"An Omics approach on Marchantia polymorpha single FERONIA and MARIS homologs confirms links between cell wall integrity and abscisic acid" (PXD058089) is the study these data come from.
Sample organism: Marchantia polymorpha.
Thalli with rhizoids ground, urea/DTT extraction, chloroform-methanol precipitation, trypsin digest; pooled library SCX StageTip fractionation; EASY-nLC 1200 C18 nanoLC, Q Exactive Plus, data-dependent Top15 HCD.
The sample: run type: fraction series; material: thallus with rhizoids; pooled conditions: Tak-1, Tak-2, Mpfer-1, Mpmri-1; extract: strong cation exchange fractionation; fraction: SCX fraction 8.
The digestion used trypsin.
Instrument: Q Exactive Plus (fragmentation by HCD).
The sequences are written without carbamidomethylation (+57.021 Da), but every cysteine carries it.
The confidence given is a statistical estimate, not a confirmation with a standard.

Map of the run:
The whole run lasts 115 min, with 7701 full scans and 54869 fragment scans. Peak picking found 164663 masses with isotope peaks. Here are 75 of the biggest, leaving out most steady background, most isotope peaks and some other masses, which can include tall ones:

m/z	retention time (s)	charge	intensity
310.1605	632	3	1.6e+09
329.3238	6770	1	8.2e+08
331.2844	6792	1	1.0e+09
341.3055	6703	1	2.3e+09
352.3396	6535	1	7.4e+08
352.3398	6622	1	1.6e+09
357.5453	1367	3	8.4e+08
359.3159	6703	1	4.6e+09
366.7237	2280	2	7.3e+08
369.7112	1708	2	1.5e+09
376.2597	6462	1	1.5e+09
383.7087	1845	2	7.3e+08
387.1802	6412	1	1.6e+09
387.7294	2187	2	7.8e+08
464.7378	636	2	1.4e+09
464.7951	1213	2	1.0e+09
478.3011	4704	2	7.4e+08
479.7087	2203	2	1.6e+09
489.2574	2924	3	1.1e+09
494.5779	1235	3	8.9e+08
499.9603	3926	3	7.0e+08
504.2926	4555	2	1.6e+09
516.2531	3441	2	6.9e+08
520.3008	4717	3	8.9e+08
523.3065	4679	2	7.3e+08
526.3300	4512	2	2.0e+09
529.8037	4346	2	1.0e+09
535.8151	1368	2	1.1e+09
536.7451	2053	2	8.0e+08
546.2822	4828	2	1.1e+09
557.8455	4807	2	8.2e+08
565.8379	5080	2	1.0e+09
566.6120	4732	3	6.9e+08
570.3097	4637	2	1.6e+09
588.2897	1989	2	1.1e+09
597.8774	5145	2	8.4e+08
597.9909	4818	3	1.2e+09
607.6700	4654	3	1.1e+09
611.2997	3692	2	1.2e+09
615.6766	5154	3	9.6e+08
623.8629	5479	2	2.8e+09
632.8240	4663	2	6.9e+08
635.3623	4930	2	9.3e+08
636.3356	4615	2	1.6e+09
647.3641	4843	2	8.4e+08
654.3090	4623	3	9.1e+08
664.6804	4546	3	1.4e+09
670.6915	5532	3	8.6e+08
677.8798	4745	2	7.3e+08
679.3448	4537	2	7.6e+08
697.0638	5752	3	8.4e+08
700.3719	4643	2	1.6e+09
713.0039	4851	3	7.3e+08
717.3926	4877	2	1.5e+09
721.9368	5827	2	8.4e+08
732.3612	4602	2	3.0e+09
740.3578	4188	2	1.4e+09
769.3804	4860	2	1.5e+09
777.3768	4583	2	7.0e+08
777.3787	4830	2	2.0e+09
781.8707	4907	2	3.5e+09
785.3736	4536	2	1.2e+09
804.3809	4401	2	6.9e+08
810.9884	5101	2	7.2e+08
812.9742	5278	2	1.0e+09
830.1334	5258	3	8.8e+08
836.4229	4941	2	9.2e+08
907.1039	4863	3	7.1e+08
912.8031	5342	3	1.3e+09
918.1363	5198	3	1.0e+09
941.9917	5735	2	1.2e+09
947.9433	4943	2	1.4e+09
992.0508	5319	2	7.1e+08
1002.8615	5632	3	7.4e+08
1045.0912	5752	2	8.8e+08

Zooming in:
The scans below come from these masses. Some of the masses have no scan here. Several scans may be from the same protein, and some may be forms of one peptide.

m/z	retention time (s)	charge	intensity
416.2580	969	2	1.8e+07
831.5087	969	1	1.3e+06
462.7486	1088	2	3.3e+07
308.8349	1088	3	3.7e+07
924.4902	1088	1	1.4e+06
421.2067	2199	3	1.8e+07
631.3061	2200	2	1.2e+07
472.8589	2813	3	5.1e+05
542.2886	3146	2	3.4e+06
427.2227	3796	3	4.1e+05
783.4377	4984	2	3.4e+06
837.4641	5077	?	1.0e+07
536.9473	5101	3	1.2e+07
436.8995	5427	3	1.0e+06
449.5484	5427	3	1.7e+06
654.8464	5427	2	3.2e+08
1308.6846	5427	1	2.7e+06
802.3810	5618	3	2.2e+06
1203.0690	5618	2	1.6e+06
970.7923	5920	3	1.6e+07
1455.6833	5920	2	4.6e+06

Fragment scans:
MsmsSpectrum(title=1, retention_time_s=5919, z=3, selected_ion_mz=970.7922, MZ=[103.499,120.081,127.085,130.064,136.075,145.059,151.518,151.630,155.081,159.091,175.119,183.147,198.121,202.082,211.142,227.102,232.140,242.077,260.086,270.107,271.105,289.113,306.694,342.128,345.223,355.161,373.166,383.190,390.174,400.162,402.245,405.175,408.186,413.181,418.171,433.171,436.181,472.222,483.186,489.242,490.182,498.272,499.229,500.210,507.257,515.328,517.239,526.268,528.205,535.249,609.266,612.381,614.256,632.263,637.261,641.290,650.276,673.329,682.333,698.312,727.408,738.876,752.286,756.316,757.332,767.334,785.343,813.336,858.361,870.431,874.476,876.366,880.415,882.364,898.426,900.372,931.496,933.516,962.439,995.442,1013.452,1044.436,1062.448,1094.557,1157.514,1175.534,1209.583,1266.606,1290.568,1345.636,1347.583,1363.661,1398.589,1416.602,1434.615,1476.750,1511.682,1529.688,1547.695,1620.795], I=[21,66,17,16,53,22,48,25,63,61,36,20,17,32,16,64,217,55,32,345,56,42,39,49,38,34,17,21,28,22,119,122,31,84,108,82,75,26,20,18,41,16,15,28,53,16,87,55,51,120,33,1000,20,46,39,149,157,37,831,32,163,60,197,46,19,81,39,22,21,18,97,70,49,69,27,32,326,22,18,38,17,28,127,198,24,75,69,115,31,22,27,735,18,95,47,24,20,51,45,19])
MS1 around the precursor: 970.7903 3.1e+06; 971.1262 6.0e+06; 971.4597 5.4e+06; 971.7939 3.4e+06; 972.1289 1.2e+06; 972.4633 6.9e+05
Candidates, best first: {"SGGSFVDPEWLDGSLPGDYGFDPLGLGR": "very strong, 99%"}
Protein: Chlorophyll a-b binding protein, chloroplastic (AXG93_3457s1140, A0A176VZD6)
Assigned peaks: 175.119 [y1]; 232.140 [y2]; 345.223 [y3]; 402.245 [y4]; 515.328 [y5]; 612.381 [y6]; 306.694 [y6^2]; 727.408 [y7]; 874.476 [y8]; 931.496 [y9]; 1094.557 [y10]; 1209.583 [y11]; 1266.606 [y12]; 1363.661 [y13]; 682.333 [y13^2]; 1476.750 [y14]; 738.876 [y14^2]; 1620.795 [y16]; 145.059 [b2]; 202.082 [b3]; 289.113 [b4]; 436.181 [b5]; 535.249 [b6]; 650.276 [b7]; 876.366 [b9]; 1062.448 [b10]; 1175.534 [b11]; 1290.568 [b12]; 1347.583 [b13]; 1434.615 [b14]; 1547.695 [b15]; 673.329 [y13-H2O^2]; 271.105 [b4-H2O]; 418.171 [b5-H2O]; 517.239 [b6-H2O]; 632.263 [b7-H2O]; 858.361 [b9-H2O]; 1044.436 [b10-H2O]; 1157.514 [b11-H2O]; 1416.602 [b14-H2O]; 1529.688 [b15-H2O]; 408.186 [a5]; 507.257 [a6]; 127.085 [internal PG-CO]; 155.081 [internal PG]; 183.147 [internal LP-CO]; 211.142 [internal LP]; 227.102 [internal PE]; 242.077 [internal DGS-H2O]; 260.086 [internal DGS]; 270.107 [internal PGD]; 342.128 [internal DPE]; 383.190 [internal LPGD]; 413.181 [internal PEW]; 433.171 [internal PGDY]; 483.186 [internal DYGF]; 526.268 [internal PEWL]; 528.205 [internal DPEW]; 637.261 [internal PGDYGF]; 641.290 [internal PEWLD]; 698.312 [internal PEWLDG]; 120.081 [F immonium]; 136.075 [Y immonium]; 159.091 [W immonium]

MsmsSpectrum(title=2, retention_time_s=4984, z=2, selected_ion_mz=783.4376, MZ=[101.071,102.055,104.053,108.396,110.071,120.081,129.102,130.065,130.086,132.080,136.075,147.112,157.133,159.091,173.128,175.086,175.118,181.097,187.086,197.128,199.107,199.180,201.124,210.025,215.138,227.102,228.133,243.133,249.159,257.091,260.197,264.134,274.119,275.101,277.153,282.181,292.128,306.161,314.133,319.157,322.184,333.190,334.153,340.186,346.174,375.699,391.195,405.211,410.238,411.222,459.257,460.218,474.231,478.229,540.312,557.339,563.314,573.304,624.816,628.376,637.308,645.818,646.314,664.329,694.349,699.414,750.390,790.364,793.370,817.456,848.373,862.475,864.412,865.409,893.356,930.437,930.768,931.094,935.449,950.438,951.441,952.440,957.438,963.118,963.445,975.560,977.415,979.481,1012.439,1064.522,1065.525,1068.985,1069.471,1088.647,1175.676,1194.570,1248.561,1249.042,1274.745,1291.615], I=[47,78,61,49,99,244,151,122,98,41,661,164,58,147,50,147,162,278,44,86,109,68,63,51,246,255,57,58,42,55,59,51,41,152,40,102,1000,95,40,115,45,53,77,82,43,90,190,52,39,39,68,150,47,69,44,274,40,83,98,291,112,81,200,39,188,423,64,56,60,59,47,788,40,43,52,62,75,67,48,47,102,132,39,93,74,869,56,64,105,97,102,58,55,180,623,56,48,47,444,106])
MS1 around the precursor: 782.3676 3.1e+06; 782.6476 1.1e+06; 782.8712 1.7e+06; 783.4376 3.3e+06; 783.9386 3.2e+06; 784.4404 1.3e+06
Candidates, best first: {"YQVSILYAAPTAIR": "very strong, 99%"}
Protein: Acetyl-coenzyme A synthetase (AXG93_868s1380, A0A176VK83)
Assigned peaks: 175.118 [y1]; 557.339 [y5]; 628.376 [y6]; 699.414 [y7]; 862.475 [y8]; 975.560 [y9]; 1088.647 [y10]; 1175.676 [y11]; 1274.745 [y12]; 292.128 [b2]; 391.195 [b3]; 478.229 [b4]; 540.312 [y5-NH3]; 274.119 [b2-H2O]; 275.101 [b2-NH3]; 460.218 [b4-H2O]; 573.304 [b5-H2O]; 264.134 [a2]; 173.128 [internal SI-CO]; 181.097 [internal PT-H2O]; 199.107 [internal PT]; 201.124 [internal SI]; 228.133 [internal QV]; 249.159 [internal LY-CO]; 277.153 [internal LY]; 101.071 [Q immonium]; 136.075 [Y immonium]

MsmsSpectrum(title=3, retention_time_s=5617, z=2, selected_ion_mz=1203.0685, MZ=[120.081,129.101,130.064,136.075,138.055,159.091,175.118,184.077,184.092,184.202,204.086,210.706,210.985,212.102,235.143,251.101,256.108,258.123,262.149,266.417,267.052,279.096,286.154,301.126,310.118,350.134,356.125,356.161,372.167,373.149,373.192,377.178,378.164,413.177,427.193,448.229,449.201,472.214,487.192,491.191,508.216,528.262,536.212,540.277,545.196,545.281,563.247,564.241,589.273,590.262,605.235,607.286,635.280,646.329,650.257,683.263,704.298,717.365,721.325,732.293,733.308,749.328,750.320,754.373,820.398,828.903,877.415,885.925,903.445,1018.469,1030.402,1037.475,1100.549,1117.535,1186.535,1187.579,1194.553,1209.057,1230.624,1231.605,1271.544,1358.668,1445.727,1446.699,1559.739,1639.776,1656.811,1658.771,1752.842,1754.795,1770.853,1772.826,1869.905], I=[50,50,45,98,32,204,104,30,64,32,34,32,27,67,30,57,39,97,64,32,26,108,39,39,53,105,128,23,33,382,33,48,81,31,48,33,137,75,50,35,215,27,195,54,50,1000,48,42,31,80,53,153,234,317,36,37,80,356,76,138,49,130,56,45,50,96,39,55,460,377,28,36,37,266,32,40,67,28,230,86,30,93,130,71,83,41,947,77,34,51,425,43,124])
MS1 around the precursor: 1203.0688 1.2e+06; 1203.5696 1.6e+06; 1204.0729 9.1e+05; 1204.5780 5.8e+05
Candidates, best first: {"WADYVNPNSQLVDWATPWSR": "very strong, 99%"}
Protein: Chlorophyll a-b binding protein, chloroplastic (AXG93_3457s1140, A0A176VZD6)
Assigned peaks: 175.118 [y1]; 262.149 [y2]; 448.229 [y3]; 545.281 [y4]; 646.329 [y5]; 717.365 [y6]; 903.445 [y7]; 1018.469 [y8]; 1117.535 [y9]; 1230.624 [y10]; 1358.668 [y11]; 1445.727 [y12]; 1559.739 [y13]; 1656.811 [y14]; 828.903 [y14^2]; 1770.853 [y15]; 885.925 [y15^2]; 1869.905 [y16]; 258.123 [b2]; 373.149 [b3]; 536.212 [b4]; 635.280 [b5]; 749.328 [b6]; 528.262 [y4-NH3]; 1639.776 [y14-NH3]; 820.398 [y14-NH3^2]; 1752.842 [y15-H2O]; 877.415 [y15-NH3^2]; 732.293 [b6-NH3]; 508.216 [a4]; 607.286 [a5]; 721.325 [a6]; 1194.553 [precursor-NH3^2]; 212.102 [internal NP]; 251.101 [internal DY-CO]; 279.096 [internal DY]; 350.134 [internal ADY]; 377.178 [internal YVN]; 378.164 [internal DYV]; 413.177 [internal NPNS]; 427.193 [internal PNSQ]; 449.201 [internal ADYV]; 472.214 [internal VDWA]; 540.277 [internal PNSQL]; 136.075 [Y immonium]; 159.091 [W immonium]

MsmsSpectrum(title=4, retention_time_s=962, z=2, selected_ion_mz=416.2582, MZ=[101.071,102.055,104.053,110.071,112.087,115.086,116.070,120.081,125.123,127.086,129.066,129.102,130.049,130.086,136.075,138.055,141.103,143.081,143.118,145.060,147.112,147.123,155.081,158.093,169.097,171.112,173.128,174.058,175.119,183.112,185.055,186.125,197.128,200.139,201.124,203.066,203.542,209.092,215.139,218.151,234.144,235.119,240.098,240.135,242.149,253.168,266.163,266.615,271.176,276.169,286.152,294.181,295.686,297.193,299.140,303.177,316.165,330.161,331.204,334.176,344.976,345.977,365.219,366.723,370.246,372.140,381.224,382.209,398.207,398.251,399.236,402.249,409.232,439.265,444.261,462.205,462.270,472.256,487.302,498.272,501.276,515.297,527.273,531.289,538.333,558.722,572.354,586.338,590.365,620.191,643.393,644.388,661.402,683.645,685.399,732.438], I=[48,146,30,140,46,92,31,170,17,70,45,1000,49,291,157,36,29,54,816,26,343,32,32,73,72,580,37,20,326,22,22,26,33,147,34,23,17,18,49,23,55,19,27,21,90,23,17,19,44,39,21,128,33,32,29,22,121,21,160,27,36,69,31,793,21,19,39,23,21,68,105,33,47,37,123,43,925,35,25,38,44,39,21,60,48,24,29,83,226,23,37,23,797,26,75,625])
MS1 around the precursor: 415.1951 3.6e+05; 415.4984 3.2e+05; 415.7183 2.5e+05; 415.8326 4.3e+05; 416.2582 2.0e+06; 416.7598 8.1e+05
Candidates, best first: {"VAAKPAFK": "very strong, 99%"}
Protein: Chlorophyll a-b binding protein, chloroplastic (AXG93_3457s1140, A0A176VZD6)
Assigned peaks: 147.112 [y1]; 294.181 [y2]; 365.219 [y3]; 462.270 [y4]; 590.365 [y5]; 295.686 [y5^2]; 661.402 [y6]; 331.204 [y6^2]; 732.438 [y7]; 366.723 [y7^2]; 171.112 [b2]; 242.149 [b3]; 370.246 [b4]; 538.333 [b6]; 685.399 [b7]; 129.102 [y1-H2O]; 130.086 [y1-NH3]; 276.169 [y2-H2O]; 444.261 [y4-H2O]; 143.118 [a2]; 115.086 [internal AA-CO]; 141.103 [internal PA-CO]; 143.081 [internal AA]; 169.097 [internal PA]; 200.139 [internal AK]; 271.176 [internal AAK]; 297.193 [internal AKP]; 316.165 [internal PAF]; 120.081 [F immonium]

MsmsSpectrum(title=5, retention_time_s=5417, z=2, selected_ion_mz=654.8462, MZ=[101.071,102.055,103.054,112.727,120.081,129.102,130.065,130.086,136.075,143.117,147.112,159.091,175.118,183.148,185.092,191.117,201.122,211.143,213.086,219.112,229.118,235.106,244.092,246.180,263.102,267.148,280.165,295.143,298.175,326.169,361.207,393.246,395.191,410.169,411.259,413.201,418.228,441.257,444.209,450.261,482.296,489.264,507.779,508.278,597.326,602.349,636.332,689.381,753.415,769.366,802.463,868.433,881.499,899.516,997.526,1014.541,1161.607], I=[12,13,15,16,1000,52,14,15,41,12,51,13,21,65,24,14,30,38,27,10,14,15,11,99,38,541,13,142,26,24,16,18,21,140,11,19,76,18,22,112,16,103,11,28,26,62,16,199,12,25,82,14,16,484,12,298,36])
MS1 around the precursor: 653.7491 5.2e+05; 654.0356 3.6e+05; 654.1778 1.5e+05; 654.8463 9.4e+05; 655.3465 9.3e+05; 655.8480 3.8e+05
Candidates, best first: {"FFDPLSLAGDVK": "very strong, 99%"}
Protein: Chlorophyll a-b binding protein, chloroplastic (AXG93_3457s1140, A0A176VZD6)
Assigned peaks: 147.112 [y1]; 246.180 [y2]; 361.207 [y3]; 418.228 [y4]; 489.264 [y5]; 602.349 [y6]; 689.381 [y7]; 802.463 [y8]; 899.516 [y9]; 450.261 [y9^2]; 1014.541 [y10]; 507.779 [y10^2]; 1161.607 [y11]; 295.143 [b2]; 410.169 [b3]; 129.102 [y1-H2O]; 130.086 [y1-NH3]; 881.499 [y9-H2O]; 441.257 [y9-H2O^2]; 267.148 [a2]; 183.148 [internal PL-CO]; 185.092 [internal DP-CO]; 201.122 [internal LS]; 211.143 [internal PL]; 213.086 [internal DP]; 235.106 [internal FD-CO]; 244.092 [internal AGD]; 263.102 [internal FD]; 280.165 [internal PLS-H2O]; 298.175 [internal PLS]; 326.169 [internal DPL]; 411.259 [internal PLSL]; 413.201 [internal DPLS]; 482.296 [internal PLSLA]; 120.081 [F immonium]

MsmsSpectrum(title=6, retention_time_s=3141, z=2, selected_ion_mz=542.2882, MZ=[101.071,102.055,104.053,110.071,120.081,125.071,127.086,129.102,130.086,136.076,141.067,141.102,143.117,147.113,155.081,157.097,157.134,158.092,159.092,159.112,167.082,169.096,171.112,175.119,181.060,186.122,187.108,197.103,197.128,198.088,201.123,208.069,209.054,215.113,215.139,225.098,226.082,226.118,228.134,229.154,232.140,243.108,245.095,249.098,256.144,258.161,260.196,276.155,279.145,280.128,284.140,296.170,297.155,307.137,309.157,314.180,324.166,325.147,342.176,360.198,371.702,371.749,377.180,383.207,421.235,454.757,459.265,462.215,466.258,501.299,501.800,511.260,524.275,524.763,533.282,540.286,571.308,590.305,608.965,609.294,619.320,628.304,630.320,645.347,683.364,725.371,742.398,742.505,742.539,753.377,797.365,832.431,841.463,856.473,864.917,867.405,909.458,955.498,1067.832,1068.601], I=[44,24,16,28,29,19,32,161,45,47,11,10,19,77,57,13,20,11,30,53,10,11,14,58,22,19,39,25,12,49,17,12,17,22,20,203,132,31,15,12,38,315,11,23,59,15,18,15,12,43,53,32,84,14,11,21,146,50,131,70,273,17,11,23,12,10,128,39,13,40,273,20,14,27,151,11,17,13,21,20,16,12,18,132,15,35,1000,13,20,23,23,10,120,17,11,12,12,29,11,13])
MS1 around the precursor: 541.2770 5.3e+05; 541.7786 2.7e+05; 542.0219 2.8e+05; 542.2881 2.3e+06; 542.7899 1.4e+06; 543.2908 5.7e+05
Candidates, best first: {"QNVPWVQGR": "very strong, 99%"}
Protein: Acetyl-coenzyme A synthetase (AXG93_868s1380, A0A176VK83)
Assigned peaks: 175.119 [y1]; 232.140 [y2]; 360.198 [y3]; 459.265 [y4]; 645.347 [y5]; 742.398 [y6]; 371.702 [y6^2]; 841.463 [y7]; 421.235 [y7^2]; 243.108 [b2]; 342.176 [b3]; 909.458 [b8]; 158.092 [y1-NH3]; 725.371 [y6-NH3]; 225.098 [b2-H2O]; 226.082 [b2-NH3]; 324.166 [b3-H2O]; 325.147 [b3-NH3]; 101.071 [a1]; 215.113 [a2]; 314.180 [a3]; 533.282 [precursor-H2O^2]; 197.128 [internal VP]; 228.134 [internal VQ]; 256.144 [internal PW-CO]; 284.140 [internal PW]; 383.207 [internal VPW]; 159.092 [W immonium]

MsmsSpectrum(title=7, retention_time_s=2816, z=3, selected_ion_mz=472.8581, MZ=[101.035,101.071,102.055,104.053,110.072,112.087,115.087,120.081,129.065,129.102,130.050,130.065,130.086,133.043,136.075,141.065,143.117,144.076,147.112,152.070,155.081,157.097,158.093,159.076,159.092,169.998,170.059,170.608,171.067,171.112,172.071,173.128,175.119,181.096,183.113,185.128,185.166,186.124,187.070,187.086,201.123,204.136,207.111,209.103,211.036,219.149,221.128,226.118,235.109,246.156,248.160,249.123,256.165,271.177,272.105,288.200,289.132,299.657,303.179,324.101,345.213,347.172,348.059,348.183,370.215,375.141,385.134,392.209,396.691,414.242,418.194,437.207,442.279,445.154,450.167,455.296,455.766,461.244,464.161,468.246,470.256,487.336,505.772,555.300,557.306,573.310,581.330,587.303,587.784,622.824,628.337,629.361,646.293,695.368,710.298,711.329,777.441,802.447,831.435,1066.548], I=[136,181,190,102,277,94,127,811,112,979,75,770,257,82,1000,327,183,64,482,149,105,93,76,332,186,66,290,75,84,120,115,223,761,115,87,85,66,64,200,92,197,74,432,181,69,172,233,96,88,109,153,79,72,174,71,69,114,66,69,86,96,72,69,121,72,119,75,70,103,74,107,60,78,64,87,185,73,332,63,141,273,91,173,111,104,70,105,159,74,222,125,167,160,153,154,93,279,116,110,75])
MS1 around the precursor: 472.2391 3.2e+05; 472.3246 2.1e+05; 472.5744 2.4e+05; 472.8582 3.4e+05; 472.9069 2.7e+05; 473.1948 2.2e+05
Candidates, best first: unknown

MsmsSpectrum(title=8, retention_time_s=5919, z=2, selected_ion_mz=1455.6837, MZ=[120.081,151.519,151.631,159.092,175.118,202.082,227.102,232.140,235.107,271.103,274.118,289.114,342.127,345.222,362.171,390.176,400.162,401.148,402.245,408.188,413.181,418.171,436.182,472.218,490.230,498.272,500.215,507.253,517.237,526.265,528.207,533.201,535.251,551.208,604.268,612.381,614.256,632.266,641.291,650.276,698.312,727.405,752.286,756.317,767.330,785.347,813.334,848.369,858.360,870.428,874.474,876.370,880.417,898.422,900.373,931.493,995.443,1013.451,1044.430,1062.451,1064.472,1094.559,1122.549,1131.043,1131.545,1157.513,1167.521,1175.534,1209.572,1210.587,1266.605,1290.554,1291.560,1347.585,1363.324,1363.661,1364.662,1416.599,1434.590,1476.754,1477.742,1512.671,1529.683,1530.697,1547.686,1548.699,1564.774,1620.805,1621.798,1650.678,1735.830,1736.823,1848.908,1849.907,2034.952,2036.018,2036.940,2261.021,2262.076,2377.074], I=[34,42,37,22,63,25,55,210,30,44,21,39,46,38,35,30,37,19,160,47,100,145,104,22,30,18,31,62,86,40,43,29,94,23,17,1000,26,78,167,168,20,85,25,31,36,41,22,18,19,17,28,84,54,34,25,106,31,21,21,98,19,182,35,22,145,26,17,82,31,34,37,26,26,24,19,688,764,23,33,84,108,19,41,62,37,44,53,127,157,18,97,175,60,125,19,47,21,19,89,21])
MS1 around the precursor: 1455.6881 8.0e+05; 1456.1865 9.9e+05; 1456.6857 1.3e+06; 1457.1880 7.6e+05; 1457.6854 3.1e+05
Same neutral mass as scan 1, in a different charge state and at about the same time. Recurring here: scan 1's y8, y9, y10, y11, y12, y13, y14 and y16.
Candidates, best first: {"SGGSFVDPEWLDGSLPGDYGFDPLGLGR": "very strong, 99%"}
Protein: Chlorophyll a-b binding protein, chloroplastic (AXG93_3457s1140, A0A176VZD6)
Assigned peaks: 175.118 [y1]; 232.140 [y2]; 345.222 [y3]; 402.245 [y4]; 612.381 [y6]; 727.405 [y7]; 874.474 [y8]; 931.493 [y9]; 1094.559 [y10]; 1209.572 [y11]; 1266.605 [y12]; 1363.661 [y13]; 1476.754 [y14]; 1620.805 [y16]; 1735.830 [y17]; 1848.908 [y18]; 1131.043 [y21^2]; 202.082 [b3]; 289.114 [b4]; 436.182 [b5]; 535.251 [b6]; 650.276 [b7]; 876.370 [b9]; 1062.451 [b10]; 1175.534 [b11]; 1290.554 [b12]; 1347.585 [b13]; 1547.686 [b15]; 271.103 [b4-H2O]; 418.171 [b5-H2O]; 517.237 [b6-H2O]; 632.266 [b7-H2O]; 858.360 [b9-H2O]; 1044.430 [b10-H2O]; 1157.513 [b11-H2O]; 1416.599 [b14-H2O]; 1529.683 [b15-H2O]; 408.188 [a5]; 507.253 [a6]; 227.102 [internal PE]; 235.107 [internal SF]; 342.127 [internal DPE]; 362.171 [internal FVD]; 413.181 [internal PEW]; 472.218 [internal WLDG]; 526.265 [internal PEWL]; 528.207 [internal DPEW]; 641.291 [internal PEWLD]; 698.312 [internal PEWLDG]; 120.081 [F immonium]; 159.092 [W immonium]; 1291.560 [b12 M+1]; 1364.662 [y13 M+1]; 1530.697 [b15-H2O M+1]; 1548.699 [b15 M+1]; 1621.798 [y16 M+1]; 1736.823 [y17 M+1]; 1849.907 [y18 M+1]

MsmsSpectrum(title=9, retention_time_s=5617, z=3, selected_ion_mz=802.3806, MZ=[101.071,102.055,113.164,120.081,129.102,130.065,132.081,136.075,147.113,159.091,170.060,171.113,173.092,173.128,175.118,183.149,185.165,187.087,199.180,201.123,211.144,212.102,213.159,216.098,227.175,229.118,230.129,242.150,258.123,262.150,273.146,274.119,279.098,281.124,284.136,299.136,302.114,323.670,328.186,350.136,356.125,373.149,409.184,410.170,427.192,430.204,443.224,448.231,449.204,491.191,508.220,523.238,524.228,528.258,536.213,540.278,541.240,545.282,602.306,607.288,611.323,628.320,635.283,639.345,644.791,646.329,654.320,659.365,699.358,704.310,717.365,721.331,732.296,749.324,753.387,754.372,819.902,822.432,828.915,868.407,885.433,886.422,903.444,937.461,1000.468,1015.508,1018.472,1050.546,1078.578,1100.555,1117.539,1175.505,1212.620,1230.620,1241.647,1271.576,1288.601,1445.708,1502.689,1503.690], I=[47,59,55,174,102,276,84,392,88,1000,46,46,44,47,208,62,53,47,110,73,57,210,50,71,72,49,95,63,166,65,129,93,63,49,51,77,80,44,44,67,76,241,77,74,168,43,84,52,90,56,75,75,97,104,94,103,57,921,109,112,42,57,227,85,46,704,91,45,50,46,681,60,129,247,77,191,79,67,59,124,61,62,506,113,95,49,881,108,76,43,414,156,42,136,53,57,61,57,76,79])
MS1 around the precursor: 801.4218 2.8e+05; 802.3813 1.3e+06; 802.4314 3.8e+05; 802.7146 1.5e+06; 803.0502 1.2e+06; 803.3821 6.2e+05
The same neutral mass as scan 3, in a different charge state and at about the same time. Recurring here: scan 3's y5, y6, y7, y8, y9, y10, y12 and y14^2.
Candidates, best first: {"WADYVNPNSQLVDWATPWSR": "very strong, 99%"}
Protein: Chlorophyll a-b binding protein, chloroplastic (AXG93_3457s1140, A0A176VZD6)
Assigned peaks: 175.118 [y1]; 262.150 [y2]; 448.231 [y3]; 545.282 [y4]; 273.146 [y4^2]; 646.329 [y5]; 323.670 [y5^2]; 717.365 [y6]; 903.444 [y7]; 1018.472 [y8]; 1117.539 [y9]; 1230.620 [y10]; 1445.708 [y12]; 828.915 [y14^2]; 258.123 [b2]; 373.149 [b3]; 536.213 [b4]; 635.283 [b5]; 749.324 [b6]; 1175.505 [b10]; 1288.601 [b11]; 1502.689 [b13]; 528.258 [y4-NH3]; 628.320 [y5-H2O]; 699.358 [y6-H2O]; 885.433 [y7-H2O]; 886.422 [y7-NH3]; 443.224 [y7-H2O^2]; 1000.468 [y8-H2O]; 1212.620 [y10-H2O]; 819.902 [y14-H2O^2]; 732.296 [b6-NH3]; 1271.576 [b11-NH3]; 230.129 [a2]; 508.220 [a4]; 607.288 [a5]; 721.331 [a6]; 173.092 [internal AT]; 185.165 [internal LV-CO]; 212.102 [internal NP]; 213.159 [internal LV]; 216.098 [internal SQ]; 242.150 [internal QL]; 274.119 [internal WS]; 279.098 [internal DY]; 281.124 [internal PNS-H2O]; 284.136 [internal PW]; 299.136 [internal PNS]; 302.114 [internal DW]; 328.186 [internal LVD]; 350.136 [internal ADY]; 427.192 [internal PNSQ]; 449.204 [internal ADYV]; 540.278 [internal PNSQL]; 639.345 [internal PNSQLV]; 101.071 [Q immonium]; 136.075 [Y immonium]; 159.091 [W immonium]; 1503.690 [b13 M+1]

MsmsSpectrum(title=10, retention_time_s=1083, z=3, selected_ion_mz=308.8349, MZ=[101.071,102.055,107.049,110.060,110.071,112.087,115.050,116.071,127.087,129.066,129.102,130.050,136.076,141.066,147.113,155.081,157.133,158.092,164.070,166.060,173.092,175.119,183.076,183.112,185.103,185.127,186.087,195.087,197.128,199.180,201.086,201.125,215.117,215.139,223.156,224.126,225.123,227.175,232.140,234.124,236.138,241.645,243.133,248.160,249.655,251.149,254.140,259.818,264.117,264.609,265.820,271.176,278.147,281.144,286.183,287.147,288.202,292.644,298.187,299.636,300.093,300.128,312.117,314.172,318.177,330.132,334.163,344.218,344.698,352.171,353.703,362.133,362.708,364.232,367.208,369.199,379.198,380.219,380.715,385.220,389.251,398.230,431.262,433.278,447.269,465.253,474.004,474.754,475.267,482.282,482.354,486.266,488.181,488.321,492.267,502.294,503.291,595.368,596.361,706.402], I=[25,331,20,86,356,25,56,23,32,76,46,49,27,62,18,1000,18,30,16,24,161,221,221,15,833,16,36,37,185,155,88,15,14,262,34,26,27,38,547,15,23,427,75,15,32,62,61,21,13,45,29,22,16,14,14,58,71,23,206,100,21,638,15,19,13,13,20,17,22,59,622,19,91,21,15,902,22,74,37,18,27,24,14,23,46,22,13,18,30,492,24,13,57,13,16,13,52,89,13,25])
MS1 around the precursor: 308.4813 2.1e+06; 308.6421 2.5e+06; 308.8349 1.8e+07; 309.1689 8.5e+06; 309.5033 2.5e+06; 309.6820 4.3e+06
Candidates, best first: {"EAEIIHGR": "very strong, 99%"}
Protein: Chlorophyll a-b binding protein, chloroplastic (AXG93_3457s1140, A0A176VZD6)
Assigned peaks: 175.119 [y1]; 232.140 [y2]; 369.199 [y3]; 185.103 [y3^2]; 482.282 [y4]; 241.645 [y4^2]; 595.368 [y5]; 298.187 [y5^2]; 362.708 [y6^2]; 398.230 [y7^2]; 265.820 [y7^3]; 201.086 [b2]; 330.132 [b3]; 158.092 [y1-NH3]; 352.171 [y3-NH3]; 465.253 [y4-NH3]; 706.402 [y6-H2O]; 353.703 [y6-H2O^2]; 183.076 [b2-H2O]; 312.117 [b3-H2O]; 102.055 [a1]; 173.092 [a2]; 195.087 [internal HG]; 199.180 [internal II-CO]; 215.139 [internal EI-CO]; 223.156 [internal IH-CO]; 225.123 [internal EI-H2O]; 227.175 [internal II]; 243.133 [internal EI]; 251.149 [internal IH]; 314.172 [internal AEI]; 364.232 [internal IIH]; 110.071 [H immonium]; 112.087 [R-NH3 immonium]

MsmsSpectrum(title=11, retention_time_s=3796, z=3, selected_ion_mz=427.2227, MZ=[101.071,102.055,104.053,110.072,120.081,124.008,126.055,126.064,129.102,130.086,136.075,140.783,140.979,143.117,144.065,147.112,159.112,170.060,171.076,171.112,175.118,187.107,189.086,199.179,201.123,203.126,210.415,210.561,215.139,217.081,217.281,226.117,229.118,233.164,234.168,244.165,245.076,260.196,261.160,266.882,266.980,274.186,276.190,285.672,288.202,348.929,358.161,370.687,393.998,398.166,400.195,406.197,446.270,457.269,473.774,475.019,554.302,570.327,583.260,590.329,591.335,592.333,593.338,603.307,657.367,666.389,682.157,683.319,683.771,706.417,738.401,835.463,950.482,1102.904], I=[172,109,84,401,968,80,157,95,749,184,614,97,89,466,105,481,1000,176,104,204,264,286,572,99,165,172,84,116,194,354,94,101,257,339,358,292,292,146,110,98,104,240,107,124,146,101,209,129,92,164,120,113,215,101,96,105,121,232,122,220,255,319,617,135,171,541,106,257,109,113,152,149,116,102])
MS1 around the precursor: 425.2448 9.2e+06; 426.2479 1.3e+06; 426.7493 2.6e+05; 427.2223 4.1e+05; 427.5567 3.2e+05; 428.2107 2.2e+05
Candidates, best first: {"SEIDEIFGNKK": "very strong, 99%"}
Protein: Uncharacterized protein (AXG93_3817s1060, A0A176W0E5)
Assigned peaks: 147.112 [y1]; 446.270 [y4]; 593.338 [y5]; 706.417 [y6]; 835.463 [y7]; 950.482 [y8]; 217.081 [b2]; 129.102 [y1-H2O]; 130.086 [y1-NH3]; 189.086 [a2]; 358.161 [internal EID]; 102.055 [E immonium]; 120.081 [F immonium]

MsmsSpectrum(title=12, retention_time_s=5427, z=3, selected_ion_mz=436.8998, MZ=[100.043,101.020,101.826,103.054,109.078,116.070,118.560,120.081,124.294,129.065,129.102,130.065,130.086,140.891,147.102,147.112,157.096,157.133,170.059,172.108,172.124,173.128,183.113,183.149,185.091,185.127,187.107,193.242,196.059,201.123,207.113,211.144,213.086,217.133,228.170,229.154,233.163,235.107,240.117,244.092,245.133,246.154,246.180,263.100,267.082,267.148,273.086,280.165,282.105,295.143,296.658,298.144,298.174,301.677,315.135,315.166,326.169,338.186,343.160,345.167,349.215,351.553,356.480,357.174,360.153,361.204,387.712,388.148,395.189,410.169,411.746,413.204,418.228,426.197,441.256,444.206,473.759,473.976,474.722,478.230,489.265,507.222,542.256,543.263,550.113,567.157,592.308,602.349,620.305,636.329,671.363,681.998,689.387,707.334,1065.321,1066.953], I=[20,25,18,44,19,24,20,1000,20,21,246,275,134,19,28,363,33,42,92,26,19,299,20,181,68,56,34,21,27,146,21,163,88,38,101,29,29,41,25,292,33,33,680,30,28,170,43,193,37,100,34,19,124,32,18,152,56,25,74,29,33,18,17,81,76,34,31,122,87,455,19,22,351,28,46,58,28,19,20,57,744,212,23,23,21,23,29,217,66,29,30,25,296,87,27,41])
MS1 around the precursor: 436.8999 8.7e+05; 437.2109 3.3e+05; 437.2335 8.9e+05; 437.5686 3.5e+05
Same neutral mass as scan 5, in a different charge state and at about the same time. The peaks in common include that scan's b3, y1, y2, y3, y4, y5, y6 and y7.
Candidates, best first: {"FFDPLSLAGDVK": "very strong, 99%"}
Protein: Chlorophyll a-b binding protein, chloroplastic (AXG93_3457s1140, A0A176VZD6)
Assigned peaks: 147.112 [y1]; 246.180 [y2]; 361.204 [y3]; 418.228 [y4]; 489.265 [y5]; 245.133 [y5^2]; 602.349 [y6]; 301.677 [y6^2]; 689.387 [y7]; 295.143 [b2]; 410.169 [b3]; 507.222 [b4]; 620.305 [b5]; 707.334 [b6]; 129.102 [y1-H2O]; 130.086 [y1-NH3]; 228.170 [y2-H2O]; 229.154 [y2-NH3]; 671.363 [y7-H2O]; 441.256 [y9-H2O^2]; 267.148 [a2]; 592.308 [a5]; 129.065 [internal AG]; 157.133 [internal LA-CO]; 173.128 [internal LS-CO]; 183.113 [internal LS-H2O]; 183.149 [internal PL-CO]; 185.091 [internal DP-CO]; 185.127 [internal LA]; 201.123 [internal LS]; 211.144 [internal PL]; 213.086 [internal DP]; 235.107 [internal FD-CO]; 244.092 [internal AGD]; 263.100 [internal FD]; 280.165 [internal PLS-H2O]; 298.174 [internal PLS]; 326.169 [internal DPL]; 343.160 [internal AGDV]; 357.174 [internal LAGD]; 360.153 [internal FDP]; 413.204 [internal DPLS]; 120.081 [F immonium]

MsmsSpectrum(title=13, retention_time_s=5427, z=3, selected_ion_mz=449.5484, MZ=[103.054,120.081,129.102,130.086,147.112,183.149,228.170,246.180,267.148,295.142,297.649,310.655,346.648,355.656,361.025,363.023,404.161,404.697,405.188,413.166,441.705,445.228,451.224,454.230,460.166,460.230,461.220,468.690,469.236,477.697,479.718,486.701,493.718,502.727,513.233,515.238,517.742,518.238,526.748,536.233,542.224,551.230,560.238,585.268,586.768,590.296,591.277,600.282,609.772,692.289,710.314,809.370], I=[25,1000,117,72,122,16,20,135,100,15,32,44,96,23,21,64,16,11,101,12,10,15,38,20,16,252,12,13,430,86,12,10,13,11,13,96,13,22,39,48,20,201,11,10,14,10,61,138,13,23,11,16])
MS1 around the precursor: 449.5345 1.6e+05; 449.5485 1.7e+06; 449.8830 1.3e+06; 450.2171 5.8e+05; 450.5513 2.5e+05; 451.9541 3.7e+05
Candidates, best first: {"FFDPLSLAGDVK with a calcium ion in place of two protons (+37.947 Da) (unlocalised)": "weak, 40%", "another sequence or form": "weak, 60%"}
Protein: Chlorophyll a-b binding protein, chloroplastic (AXG93_3457s1140, A0A176VZD6), if the peptide is right
Assigned peaks: 147.112 [y1]; 246.180 [y2]; 469.236 [y9^2]; 526.748 [y10^2]; 600.282 [y11^2]; 295.142 [b2]; 129.102 [y1-H2O]; 130.086 [y1-NH3]; 228.170 [y2-H2O]; 355.656 [y7-NH3^2]; 460.230 [y9-H2O^2]; 517.742 [y10-H2O^2]; 518.238 [y10-NH3^2]; 591.277 [y11-H2O^2]; 267.148 [a2]; 120.081 [F immonium]

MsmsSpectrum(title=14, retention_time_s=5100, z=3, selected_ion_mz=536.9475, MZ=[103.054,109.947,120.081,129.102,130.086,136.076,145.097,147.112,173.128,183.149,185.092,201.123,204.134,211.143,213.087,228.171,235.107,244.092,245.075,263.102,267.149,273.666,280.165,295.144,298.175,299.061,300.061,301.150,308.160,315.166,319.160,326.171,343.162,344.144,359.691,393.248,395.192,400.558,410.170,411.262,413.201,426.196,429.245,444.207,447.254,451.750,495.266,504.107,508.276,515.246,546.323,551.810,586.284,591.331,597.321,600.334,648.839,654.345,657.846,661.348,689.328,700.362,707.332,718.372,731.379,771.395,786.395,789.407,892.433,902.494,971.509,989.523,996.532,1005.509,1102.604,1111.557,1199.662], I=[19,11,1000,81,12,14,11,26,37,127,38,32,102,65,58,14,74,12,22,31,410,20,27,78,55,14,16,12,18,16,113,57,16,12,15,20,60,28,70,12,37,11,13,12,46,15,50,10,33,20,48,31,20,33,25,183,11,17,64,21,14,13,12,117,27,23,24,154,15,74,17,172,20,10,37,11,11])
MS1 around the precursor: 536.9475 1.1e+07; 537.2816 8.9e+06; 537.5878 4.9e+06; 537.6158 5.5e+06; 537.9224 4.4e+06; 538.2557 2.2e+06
Compared with scan 5, the neutral mass is about 300.14 Da heavier. Recurring here: scan 5's b2, b3 and y1. Moved by the same mass: scan 5's y2 to 546.323 (y5 here), y3 to 661.348 (y6 here), y4 to 718.372 (y7 here), y5 to 789.407 (y8 here), y6 to 902.494 (y9 here).
Candidates, best first: {"FFDPLSLAGDVKN(deam)GK": "very strong, 99%"}
Protein: Chlorophyll a-b binding protein, chloroplastic (AXG93_3457s1140, A0A176VZD6)
Assigned peaks: 147.112 [y1]; 204.134 [y2]; 319.160 [y3]; 447.254 [y4]; 546.323 [y5]; 273.666 [y5^2]; 661.348 [y6]; 718.372 [y7]; 359.691 [y7^2]; 789.407 [y8]; 902.494 [y9]; 451.750 [y9^2]; 989.523 [y10]; 495.266 [y10^2]; 1102.604 [y11]; 551.810 [y11^2]; 1199.662 [y12]; 600.334 [y12^2]; 400.558 [y12^3]; 657.846 [y13^2]; 731.379 [y14^2]; 295.144 [b2]; 410.170 [b3]; 707.332 [b6]; 129.102 [y1-H2O]; 130.086 [y1-NH3]; 301.150 [y3-H2O]; 429.245 [y4-H2O]; 700.362 [y7-H2O]; 771.395 [y8-H2O]; 971.509 [y10-H2O]; 591.331 [y12-H2O^2]; 648.839 [y13-H2O^2]; 689.328 [b6-H2O]; 267.149 [a2]; 173.128 [internal LS-CO]; 183.149 [internal PL-CO]; 185.092 [internal DP-CO]; 201.123 [internal LS]; 211.143 [internal PL]; 213.087 [internal DP]; 228.171 [internal VK]; 235.107 [internal FD-CO]; 244.092 [internal AGD]; 263.102 [internal FD]; 280.165 [internal PLS-H2O]; 298.175 [internal PLS]; 326.171 [internal DPL]; 343.162 [internal AGDV]; 411.262 [internal PLSL]; 413.201 [internal DPLS]; 120.081 [F immonium]

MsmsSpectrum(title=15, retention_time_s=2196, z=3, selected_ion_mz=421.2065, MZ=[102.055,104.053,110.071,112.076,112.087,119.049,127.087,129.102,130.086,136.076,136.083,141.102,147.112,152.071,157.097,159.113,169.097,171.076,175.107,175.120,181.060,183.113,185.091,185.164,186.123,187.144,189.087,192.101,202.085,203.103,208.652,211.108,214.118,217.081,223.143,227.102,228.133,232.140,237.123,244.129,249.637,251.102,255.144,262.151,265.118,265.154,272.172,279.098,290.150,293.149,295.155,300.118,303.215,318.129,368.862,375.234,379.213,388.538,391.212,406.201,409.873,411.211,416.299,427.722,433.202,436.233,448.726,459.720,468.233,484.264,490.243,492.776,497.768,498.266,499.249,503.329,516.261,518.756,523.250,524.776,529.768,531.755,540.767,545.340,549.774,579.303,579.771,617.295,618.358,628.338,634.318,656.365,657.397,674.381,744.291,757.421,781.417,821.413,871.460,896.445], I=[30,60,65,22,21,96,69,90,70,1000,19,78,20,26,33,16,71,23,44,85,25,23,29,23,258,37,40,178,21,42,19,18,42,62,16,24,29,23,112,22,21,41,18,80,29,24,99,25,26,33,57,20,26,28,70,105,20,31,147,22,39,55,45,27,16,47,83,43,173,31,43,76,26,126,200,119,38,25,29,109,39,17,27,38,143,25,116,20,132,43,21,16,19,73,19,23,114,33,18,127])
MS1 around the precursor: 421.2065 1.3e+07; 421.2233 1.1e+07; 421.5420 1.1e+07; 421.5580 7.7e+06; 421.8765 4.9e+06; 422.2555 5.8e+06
Candidates, best first: {"YTTDYDKLSR": "very strong, 99%"}
Protein: Chlorophyll a-b binding protein, chloroplastic (AXG93_3457s1140, A0A176VZD6)
Assigned peaks: 175.120 [y1]; 262.151 [y2]; 375.234 [y3]; 503.329 [y4]; 618.358 [y5]; 781.417 [y6]; 391.212 [y6^2]; 896.445 [y7]; 448.726 [y7^2]; 499.249 [y8^2]; 549.774 [y9^2]; 265.118 [b2]; 490.243 [y8-H2O^2]; 540.767 [y9-H2O^2]; 237.123 [a2]; 175.107 [internal TT-CO]; 185.091 [internal TT-H2O]; 189.087 [internal TD-CO]; 203.103 [internal TT]; 217.081 [internal TD]; 244.129 [internal DK]; 251.102 [internal DY-CO]; 279.098 [internal DY]; 300.118 [internal TTD-H2O]; 318.129 [internal TTD]; 112.087 [R-NH3 immonium]; 136.076 [Y immonium]
Probable second peptide in the scan: NVLNM(ox)EELRK (3+, m/z 421.22): 147.112 [y1]; 214.118 [b2]; 303.215 [y2]; 416.299 [y3]; 545.340 [y4]; 674.381 [y5]; 821.413 [y6]

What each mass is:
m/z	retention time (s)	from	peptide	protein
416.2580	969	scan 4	VAAKPAFK	Chlorophyll a-b binding protein, chloroplastic (A0A176VZD6)
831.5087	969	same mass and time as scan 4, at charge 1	VAAKPAFK	Chlorophyll a-b binding protein, chloroplastic (A0A176VZD6)
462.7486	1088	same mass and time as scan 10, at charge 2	EAEIIHGR	Chlorophyll a-b binding protein, chloroplastic (A0A176VZD6)
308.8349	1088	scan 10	EAEIIHGR	Chlorophyll a-b binding protein, chloroplastic (A0A176VZD6)
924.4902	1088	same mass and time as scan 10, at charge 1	EAEIIHGR	Chlorophyll a-b binding protein, chloroplastic (A0A176VZD6)
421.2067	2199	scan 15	YTTDYDKLSR	Chlorophyll a-b binding protein, chloroplastic (A0A176VZD6)
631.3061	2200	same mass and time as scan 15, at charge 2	YTTDYDKLSR	Chlorophyll a-b binding protein, chloroplastic (A0A176VZD6)
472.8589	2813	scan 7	unassigned	-
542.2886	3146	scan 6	QNVPWVQGR	Acetyl-coenzyme A synthetase (A0A176VK83)
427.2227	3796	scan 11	SEIDEIFGNKK	Uncharacterized protein (A0A176W0E5)
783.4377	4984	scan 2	YQVSILYAAPTAIR	Acetyl-coenzyme A synthetase (A0A176VK83)
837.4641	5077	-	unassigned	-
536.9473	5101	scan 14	FFDPLSLAGDVKN(deam)GK	Chlorophyll a-b binding protein, chloroplastic (A0A176VZD6)
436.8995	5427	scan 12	FFDPLSLAGDVK	Chlorophyll a-b binding protein, chloroplastic (A0A176VZD6)
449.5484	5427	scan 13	FFDPLSLAGDVK with a calcium ion in place of two protons (+37.947 Da); the site is not settled (only a guess)	Chlorophyll a-b binding protein, chloroplastic (A0A176VZD6), if the peptide is right
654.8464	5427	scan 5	FFDPLSLAGDVK	Chlorophyll a-b binding protein, chloroplastic (A0A176VZD6)
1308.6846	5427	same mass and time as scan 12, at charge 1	FFDPLSLAGDVK	Chlorophyll a-b binding protein, chloroplastic (A0A176VZD6)
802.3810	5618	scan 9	WADYVNPNSQLVDWATPWSR	Chlorophyll a-b binding protein, chloroplastic (A0A176VZD6)
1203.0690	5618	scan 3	WADYVNPNSQLVDWATPWSR	Chlorophyll a-b binding protein, chloroplastic (A0A176VZD6)
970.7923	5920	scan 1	SGGSFVDPEWLDGSLPGDYGFDPLGLGR	Chlorophyll a-b binding protein, chloroplastic (A0A176VZD6)
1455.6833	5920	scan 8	SGGSFVDPEWLDGSLPGDYGFDPLGLGR	Chlorophyll a-b binding protein, chloroplastic (A0A176VZD6)

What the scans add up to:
- Scans 1, 3, 4, 5, 8, 9, 10, 12, 14 and 15: 7 peptides of Chlorophyll a-b binding protein, chloroplastic (AXG93_3457s1140, A0A176VZD6). These scans cover residues 52-59, 74-101, 111-118, 172-191 and 210-234 of its 269 residues. Scan 13 may belong here too.
- Scans 2 and 6: 2 peptides of Acetyl-coenzyme A synthetase (AXG93_868s1380, A0A176VK83). These scans cover residues 278-286 and 402-415 of its 698 residues.